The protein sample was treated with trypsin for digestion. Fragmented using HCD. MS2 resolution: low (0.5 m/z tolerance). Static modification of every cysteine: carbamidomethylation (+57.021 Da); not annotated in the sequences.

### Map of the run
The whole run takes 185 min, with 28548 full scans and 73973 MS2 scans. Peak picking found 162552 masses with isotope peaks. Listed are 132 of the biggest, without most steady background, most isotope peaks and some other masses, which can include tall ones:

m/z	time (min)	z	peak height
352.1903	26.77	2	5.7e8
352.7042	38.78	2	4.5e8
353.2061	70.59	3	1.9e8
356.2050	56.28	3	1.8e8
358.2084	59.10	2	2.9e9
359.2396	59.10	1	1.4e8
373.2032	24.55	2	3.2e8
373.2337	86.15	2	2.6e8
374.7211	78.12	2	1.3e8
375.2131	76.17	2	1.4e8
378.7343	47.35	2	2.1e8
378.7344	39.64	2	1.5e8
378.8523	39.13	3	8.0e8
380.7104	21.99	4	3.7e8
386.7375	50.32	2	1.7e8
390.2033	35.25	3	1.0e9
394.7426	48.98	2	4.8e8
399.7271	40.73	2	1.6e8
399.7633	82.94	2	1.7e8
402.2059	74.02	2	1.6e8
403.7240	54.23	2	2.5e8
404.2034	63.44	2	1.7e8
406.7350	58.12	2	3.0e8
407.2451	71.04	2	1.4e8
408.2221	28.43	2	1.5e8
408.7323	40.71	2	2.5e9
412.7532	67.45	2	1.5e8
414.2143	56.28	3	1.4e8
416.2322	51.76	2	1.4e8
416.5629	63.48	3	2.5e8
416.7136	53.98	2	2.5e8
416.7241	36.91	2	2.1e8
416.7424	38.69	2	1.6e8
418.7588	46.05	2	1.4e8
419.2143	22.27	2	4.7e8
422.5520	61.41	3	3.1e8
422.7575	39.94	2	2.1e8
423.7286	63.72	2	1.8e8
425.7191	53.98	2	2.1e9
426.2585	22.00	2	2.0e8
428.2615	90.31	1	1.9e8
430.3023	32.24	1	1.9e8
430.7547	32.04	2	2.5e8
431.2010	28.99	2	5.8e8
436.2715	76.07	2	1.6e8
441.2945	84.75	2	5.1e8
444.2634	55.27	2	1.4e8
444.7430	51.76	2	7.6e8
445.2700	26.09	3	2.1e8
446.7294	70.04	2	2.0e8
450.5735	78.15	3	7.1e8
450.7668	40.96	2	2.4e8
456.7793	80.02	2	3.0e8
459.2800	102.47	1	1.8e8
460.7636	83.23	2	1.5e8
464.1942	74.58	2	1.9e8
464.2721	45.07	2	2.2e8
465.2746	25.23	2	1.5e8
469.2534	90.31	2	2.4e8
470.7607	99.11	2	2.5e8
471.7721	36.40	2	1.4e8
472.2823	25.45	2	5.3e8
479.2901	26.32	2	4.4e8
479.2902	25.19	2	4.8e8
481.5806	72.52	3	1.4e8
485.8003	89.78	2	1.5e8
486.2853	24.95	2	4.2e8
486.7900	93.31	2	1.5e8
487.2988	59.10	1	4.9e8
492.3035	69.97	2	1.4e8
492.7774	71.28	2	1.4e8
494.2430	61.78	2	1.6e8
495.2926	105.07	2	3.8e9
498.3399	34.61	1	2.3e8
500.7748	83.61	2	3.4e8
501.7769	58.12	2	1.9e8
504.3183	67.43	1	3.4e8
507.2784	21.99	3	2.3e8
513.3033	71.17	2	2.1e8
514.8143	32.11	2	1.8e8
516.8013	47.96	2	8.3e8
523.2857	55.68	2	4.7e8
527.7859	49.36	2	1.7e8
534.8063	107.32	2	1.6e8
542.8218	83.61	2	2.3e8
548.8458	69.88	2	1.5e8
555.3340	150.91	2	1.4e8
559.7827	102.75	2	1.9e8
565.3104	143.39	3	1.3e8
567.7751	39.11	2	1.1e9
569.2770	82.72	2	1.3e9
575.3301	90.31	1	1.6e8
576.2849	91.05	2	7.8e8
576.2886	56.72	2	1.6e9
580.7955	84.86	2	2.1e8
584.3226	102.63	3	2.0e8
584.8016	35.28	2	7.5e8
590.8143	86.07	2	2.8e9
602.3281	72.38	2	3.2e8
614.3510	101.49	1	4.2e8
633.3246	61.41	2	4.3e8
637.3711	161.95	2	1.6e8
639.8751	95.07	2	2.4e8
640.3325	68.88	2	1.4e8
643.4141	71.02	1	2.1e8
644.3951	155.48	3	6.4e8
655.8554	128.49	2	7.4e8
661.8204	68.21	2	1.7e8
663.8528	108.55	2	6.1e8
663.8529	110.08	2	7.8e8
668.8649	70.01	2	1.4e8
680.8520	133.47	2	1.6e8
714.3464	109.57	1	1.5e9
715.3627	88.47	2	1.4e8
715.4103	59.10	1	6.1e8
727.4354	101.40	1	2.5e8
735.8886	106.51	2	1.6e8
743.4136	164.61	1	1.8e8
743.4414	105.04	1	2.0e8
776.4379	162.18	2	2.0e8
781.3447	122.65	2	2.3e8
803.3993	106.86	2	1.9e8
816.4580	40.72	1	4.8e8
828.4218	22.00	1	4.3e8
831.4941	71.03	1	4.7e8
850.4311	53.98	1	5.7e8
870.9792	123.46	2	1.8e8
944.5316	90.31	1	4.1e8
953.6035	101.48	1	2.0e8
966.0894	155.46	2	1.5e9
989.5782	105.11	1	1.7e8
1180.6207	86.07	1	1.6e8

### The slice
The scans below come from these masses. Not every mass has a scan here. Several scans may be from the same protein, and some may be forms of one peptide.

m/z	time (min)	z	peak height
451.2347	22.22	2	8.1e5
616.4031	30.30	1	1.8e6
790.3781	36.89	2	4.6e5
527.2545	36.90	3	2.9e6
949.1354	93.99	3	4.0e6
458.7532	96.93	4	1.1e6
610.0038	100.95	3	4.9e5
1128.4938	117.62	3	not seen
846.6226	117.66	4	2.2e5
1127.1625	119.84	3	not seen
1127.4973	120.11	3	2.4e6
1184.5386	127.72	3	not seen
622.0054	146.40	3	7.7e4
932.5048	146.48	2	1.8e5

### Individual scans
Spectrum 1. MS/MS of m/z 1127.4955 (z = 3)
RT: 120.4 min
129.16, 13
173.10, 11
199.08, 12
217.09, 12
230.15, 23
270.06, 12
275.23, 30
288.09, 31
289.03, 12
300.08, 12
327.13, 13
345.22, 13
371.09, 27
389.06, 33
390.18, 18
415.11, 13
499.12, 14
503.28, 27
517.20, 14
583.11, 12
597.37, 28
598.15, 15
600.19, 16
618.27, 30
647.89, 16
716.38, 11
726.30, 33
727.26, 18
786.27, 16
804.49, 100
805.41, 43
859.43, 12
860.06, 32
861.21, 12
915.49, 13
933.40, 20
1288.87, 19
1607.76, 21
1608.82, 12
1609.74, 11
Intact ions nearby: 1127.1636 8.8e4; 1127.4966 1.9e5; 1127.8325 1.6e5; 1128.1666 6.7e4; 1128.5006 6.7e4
Sequences that fit: {"DGDTQTDAGGEPDSLGQQPTDTPYEWDLDKK at M+1": "probable, 90%"}
Peak annotations:
y1-H2O 129.16
b2 173.10
b3-H2O 270.06
y2 275.23
b3 288.09
b4-H2O 371.09
b4 389.06
b5-H2O 499.12
y4 503.28
b5 517.20
y9(2+) 597.37
b6-H2O or y5-H2O 600.19
y5 or b6 618.27
y10(2+) 647.89
b7-NH3 716.38
b8-H2O or y6-H2O 786.27
y6 804.49
y6 13C 805.41
y23(3+) or y14-H2O(2+) 859.43
y7-H2O 915.49
y7 933.40
y23(2+) or b25(2+) 1288.87
y13 1607.76
y13 13C 1608.82

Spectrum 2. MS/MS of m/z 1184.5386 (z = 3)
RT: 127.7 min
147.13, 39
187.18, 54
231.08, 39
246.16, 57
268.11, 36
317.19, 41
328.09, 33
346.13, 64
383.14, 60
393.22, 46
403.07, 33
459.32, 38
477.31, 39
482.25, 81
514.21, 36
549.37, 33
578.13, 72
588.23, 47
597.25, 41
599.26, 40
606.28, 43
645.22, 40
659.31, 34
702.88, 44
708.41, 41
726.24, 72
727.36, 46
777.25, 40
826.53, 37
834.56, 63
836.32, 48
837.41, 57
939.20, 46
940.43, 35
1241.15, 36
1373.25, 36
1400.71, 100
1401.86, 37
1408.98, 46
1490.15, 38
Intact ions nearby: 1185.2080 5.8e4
Sequences that fit: {"ITEDFIATYQANYGFSNDGASSSTANVEDVHAR at M+1": "probable, 85%"}
Peak annotations:
a2 187.18
y2 246.16
y3 383.14
b4 459.32
y4 482.25
b5-H2O 588.23
y5 597.25
b5 606.28
y6 726.24
y8 939.20

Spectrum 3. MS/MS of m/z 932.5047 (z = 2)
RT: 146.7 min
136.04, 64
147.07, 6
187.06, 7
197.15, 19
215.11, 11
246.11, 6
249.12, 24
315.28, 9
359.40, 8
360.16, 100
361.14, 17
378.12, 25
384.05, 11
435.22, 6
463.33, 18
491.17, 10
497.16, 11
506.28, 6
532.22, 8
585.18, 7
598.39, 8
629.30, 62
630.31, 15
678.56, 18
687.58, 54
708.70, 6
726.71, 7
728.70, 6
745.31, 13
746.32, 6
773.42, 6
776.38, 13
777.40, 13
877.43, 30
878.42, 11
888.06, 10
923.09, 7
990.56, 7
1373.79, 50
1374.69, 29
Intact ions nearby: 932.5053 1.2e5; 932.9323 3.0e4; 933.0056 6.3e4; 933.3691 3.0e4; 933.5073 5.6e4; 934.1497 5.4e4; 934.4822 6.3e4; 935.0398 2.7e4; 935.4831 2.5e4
Sequences that fit: {"ITYIPGTQITFPPRPY": "secure, 99%"}
Peak annotations:
immonium Y 136.04
a2 187.06
b2-H2O 197.15
b2 215.11
b3-H2O 360.16
b3-H2O 13C 361.14
b3 378.12
y3 435.22
a4 463.33
b4 491.17
y4 532.22
y5 629.30
y5 13C 630.31
y12-H2O(2+) 678.56
y12(2+) 687.58
y6 776.38
y7 877.43
y7 13C 878.42
y8 990.56
y12 1373.79
y12 13C 1374.69

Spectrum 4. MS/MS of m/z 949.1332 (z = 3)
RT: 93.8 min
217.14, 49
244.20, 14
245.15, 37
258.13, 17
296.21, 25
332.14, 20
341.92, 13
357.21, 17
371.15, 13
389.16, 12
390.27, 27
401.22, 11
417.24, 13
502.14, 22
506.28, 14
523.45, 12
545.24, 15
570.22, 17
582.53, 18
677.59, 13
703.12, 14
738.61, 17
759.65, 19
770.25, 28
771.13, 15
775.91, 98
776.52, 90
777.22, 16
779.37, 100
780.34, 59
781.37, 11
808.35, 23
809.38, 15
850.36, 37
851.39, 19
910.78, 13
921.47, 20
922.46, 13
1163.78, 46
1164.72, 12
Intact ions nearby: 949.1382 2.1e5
Sequences that fit: {"MLSSTPPTPIACAPSAVNQAAPHQQNR at M+1": "uncertain, 55%", "MLSSTPPTPIACAPSAVN[Deamidated]QAAPHQQNR": "outside chance, 20%", "MLSSTPPTPIACAPSAVNQ[Deamidated]AAPHQQNR": "outside chance, 10%"}
Peak annotations for the leading candidate:
a2 217.14
b2 245.15
b3 332.14
y5(2+) 341.92
y6(2+) 390.27
b4-H2O 401.22
y3 417.24
b5-H2O 502.14
y4 545.24
y10(2+) 582.53
y19(3+) 677.59
y14(2+) 759.65
y22(3+) 775.91
y6 779.37
y6 13C 780.34
y7 850.36
y7 13C 851.39
y17(2+) 910.78
y8 921.47
y8 13C 922.46

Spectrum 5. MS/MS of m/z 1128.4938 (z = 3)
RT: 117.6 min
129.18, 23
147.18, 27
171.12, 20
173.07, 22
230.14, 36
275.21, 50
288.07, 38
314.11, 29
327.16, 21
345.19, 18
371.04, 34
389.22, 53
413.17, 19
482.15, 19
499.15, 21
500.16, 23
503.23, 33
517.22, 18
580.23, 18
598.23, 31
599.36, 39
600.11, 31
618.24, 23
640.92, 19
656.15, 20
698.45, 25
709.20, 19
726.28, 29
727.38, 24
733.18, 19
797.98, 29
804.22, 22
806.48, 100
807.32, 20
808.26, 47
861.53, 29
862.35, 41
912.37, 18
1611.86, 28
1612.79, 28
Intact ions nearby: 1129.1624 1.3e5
Sequences that fit: {"DGDTQTDAGGEPDSLGQQPTDTPYEW[Trp->Kynurenin]DLDKK": "outside chance, 35%"}
Peak annotations:
y1-H2O 129.18
y1 147.18
b2 173.07
y2 275.21
b3 288.07
b4-H2O 371.04
b4 389.22
b5-H2O 499.15
b5-NH3 500.16
y4 503.23
b5 517.22
y9(2+) 599.36
b6 or y5 618.24
y18(3+) 709.20
b7 733.18
b8 804.22
y13(2+) 806.48
y6 808.26
b9 or y14-H2O(2+) 861.53
y13 1611.86
y13 13C 1612.79

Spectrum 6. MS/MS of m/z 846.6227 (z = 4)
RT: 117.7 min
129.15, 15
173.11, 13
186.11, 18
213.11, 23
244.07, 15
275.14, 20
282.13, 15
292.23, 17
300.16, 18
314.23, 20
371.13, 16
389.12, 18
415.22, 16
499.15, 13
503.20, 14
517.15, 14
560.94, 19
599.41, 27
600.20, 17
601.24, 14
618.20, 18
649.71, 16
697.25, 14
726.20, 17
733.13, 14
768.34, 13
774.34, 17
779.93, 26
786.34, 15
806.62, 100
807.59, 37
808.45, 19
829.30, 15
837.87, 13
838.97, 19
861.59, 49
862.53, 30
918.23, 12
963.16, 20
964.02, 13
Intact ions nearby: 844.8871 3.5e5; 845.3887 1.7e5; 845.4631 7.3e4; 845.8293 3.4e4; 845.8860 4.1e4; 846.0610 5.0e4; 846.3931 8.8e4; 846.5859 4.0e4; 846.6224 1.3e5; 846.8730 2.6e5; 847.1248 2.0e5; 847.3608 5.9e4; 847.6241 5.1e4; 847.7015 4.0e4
Sequences that fit: {"DGDTQTDAGGEPDSLGQQPTDTPYEW[Trp->Kynurenin]DLDKK": "probable, 85%"}
Peak annotations:
b2 173.11
y2 275.14
b4-H2O 371.13
b4 389.12
b5-H2O 499.15
y4 503.20
b5 517.15
y9(2+) 599.41
b6 618.20
b7 733.13
y20(3+) 779.93
b8-H2O 786.34
y13(2+) 806.62
y6 808.45
b10 918.23
y16(2+) 963.16

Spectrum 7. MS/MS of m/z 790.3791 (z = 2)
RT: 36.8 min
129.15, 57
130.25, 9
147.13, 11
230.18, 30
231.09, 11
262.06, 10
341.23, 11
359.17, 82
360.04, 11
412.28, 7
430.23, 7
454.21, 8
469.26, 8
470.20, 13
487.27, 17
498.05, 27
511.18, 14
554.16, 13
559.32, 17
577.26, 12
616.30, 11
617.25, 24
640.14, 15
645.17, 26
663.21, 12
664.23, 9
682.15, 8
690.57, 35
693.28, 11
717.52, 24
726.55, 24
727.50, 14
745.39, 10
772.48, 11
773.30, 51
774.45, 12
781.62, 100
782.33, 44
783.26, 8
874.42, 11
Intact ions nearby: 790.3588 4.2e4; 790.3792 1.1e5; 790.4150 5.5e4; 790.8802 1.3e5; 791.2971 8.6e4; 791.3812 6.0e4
Sequences that fit: {"EATKFEEEEKPDK": "secure, 99%"}
Peak annotations:
y1-H2O 129.15
y1 147.13
y2 262.06
y3-H2O 341.23
y3 359.17
y3 13C 360.04
b4-H2O 412.28
b4 430.23
y4-H2O 469.26
y4-NH3 470.20
y4 487.27
b5-H2O 559.32
b5 577.26
y5 616.30
y11(2+) 690.57
y6 745.39
p-H2O(2+) 781.62
p-NH3(2+) 782.33
y7 874.42

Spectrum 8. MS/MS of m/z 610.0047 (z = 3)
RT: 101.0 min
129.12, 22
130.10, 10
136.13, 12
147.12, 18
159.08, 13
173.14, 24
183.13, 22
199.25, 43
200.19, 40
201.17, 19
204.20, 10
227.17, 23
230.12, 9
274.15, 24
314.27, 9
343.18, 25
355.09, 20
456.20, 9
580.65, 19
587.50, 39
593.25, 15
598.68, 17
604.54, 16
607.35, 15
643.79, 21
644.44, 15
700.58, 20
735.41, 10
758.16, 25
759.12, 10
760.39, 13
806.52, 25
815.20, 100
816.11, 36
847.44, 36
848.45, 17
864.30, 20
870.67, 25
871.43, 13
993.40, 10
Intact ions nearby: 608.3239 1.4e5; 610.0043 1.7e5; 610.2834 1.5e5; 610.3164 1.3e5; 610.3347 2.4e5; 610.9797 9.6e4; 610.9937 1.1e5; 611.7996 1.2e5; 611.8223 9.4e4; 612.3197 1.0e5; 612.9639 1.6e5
Sequences that fit: {"AQNDLIWNIKDELKK": "secure, 99%"}
Peak annotations:
y1-H2O 129.12
y1 147.12
immonium W 159.08
b2-NH3 183.13
b3 314.27
y9(2+) 587.50
b10(2+) 598.68
y10(2+) 643.79
y11(2+) 700.58
y12(2+) 758.16
y6 760.39
y13(2+) 815.20

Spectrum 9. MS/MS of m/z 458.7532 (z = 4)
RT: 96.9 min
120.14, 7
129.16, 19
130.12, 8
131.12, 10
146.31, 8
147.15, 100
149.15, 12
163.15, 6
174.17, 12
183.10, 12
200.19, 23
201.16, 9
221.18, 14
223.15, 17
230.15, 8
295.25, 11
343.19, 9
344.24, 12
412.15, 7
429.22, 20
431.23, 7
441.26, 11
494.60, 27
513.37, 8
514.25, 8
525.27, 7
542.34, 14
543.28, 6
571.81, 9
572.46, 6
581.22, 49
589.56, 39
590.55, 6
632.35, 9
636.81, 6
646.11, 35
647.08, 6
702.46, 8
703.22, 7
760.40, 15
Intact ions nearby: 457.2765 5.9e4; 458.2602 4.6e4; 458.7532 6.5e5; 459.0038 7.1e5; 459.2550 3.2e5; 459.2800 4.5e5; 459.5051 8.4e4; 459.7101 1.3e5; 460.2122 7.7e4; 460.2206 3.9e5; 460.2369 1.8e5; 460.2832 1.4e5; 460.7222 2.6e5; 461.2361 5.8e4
Relative to scan 8, the neutral mass is about 3.99 Da heavier. Shared peaks include scan 8's y1 and y6. Moved by the same mass, divided by the ion's charge: scan 8's y9(2+) to 589.56, y10(2+) to 646.11, y11(2+) to 702.46.
Sequences that fit: {"AQNDLIW[Trp->Kynurenin]NIKDELKK": "probable, 90%"}
Peak annotations:
y1-H2O 129.16
y1 147.15
b2-NH3 183.10
b2 200.19
b4-NH3 412.15
b4 429.22
y8(2+) 494.60
b5-NH3 525.27
b5 542.34
b5 13C 543.28
y9(2+) 589.56
y5 632.35
y10(2+) 646.11
y11(2+) 702.46
y6 760.40

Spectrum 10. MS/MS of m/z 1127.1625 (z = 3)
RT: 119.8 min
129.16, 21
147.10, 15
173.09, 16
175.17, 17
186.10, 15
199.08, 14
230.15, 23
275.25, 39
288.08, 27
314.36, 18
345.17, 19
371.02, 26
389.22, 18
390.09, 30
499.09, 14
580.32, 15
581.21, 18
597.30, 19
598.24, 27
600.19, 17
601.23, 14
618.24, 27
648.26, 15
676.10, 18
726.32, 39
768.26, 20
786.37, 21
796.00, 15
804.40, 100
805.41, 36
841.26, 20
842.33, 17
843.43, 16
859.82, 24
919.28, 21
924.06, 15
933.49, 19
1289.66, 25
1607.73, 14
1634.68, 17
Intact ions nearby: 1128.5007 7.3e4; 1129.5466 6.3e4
Compared with scan 6, the neutral mass is about 4.00 Da lighter. The peaks in common include scan 6's b2, b4, b6 and y2. Shifted by that mass, divided by the ion's charge: that scan's y6 to 804.40, y9(2+) to 597.30.
Sequences that fit: {"DGDTQTDAGGEPDSLGQQPTDTPYEWDLDKK": "probable, 90%"}
Peak annotations:
y1-H2O or y2-H2O(2+) 129.16
y1 147.10
b2 173.09
y2 275.25
b3 288.08
b4 389.22
y3 390.09
b5-H2O 499.09
y9(2+) 597.30
b6-H2O 600.19
b6 618.24
y6-H2O or b8-H2O 786.37
y6 804.40
y6 13C 805.41
y7 933.49
y13 1607.73

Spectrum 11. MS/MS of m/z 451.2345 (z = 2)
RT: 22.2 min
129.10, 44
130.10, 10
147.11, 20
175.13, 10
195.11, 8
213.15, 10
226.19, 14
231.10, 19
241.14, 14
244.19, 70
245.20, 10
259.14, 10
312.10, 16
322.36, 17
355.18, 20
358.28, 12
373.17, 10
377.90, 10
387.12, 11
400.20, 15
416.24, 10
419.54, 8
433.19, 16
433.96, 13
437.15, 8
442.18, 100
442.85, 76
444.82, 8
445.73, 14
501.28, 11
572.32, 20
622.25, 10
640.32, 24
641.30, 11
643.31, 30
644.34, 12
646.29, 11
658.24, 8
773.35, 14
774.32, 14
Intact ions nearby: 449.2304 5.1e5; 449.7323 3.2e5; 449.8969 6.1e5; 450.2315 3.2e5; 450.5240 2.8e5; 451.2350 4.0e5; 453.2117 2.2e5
Sequences that fit: {"EEAAKEPK": "secure, 99%"}
Peak annotations:
y1-H2O 129.10
y1 147.11
y2-H2O 226.19
a2 231.10
b2-H2O 241.14
y2 244.19
b2 259.14
b3-H2O 312.10
y6(2+) 322.36
y3-H2O 355.18
y3 373.17
p-H2O(2+) 442.18
y4 501.28
y5 572.32
b6-H2O 640.32
y6 643.31
y6 13C 644.34
b6 658.24

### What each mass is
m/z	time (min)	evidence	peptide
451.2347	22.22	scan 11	EEAAKEPK
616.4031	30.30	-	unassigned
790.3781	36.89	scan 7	EATKFEEEEKPDK
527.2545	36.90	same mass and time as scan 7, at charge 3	EATKFEEEEKPDK
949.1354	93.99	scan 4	MLSSTPPTPIACAPSAVNQAAPHQQNR at M+1 (modification uncertain)
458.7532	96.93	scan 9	AQNDLIW[Trp->Kynurenin]NIKDELKK
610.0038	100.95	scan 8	AQNDLIWNIKDELKK
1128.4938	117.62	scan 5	DGDTQTDAGGEPDSLGQQPTDTPYEW[Trp->Kynurenin]DLDKK (only a guess)
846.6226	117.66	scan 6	DGDTQTDAGGEPDSLGQQPTDTPYEW[Trp->Kynurenin]DLDKK
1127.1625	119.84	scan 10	DGDTQTDAGGEPDSLGQQPTDTPYEWDLDKK
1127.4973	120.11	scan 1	DGDTQTDAGGEPDSLGQQPTDTPYEWDLDKK at M+1
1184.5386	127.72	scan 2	ITEDFIATYQANYGFSNDGASSSTANVEDVHAR at M+1
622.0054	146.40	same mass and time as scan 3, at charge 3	ITYIPGTQITFPPRPY
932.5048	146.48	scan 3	ITYIPGTQITFPPRPY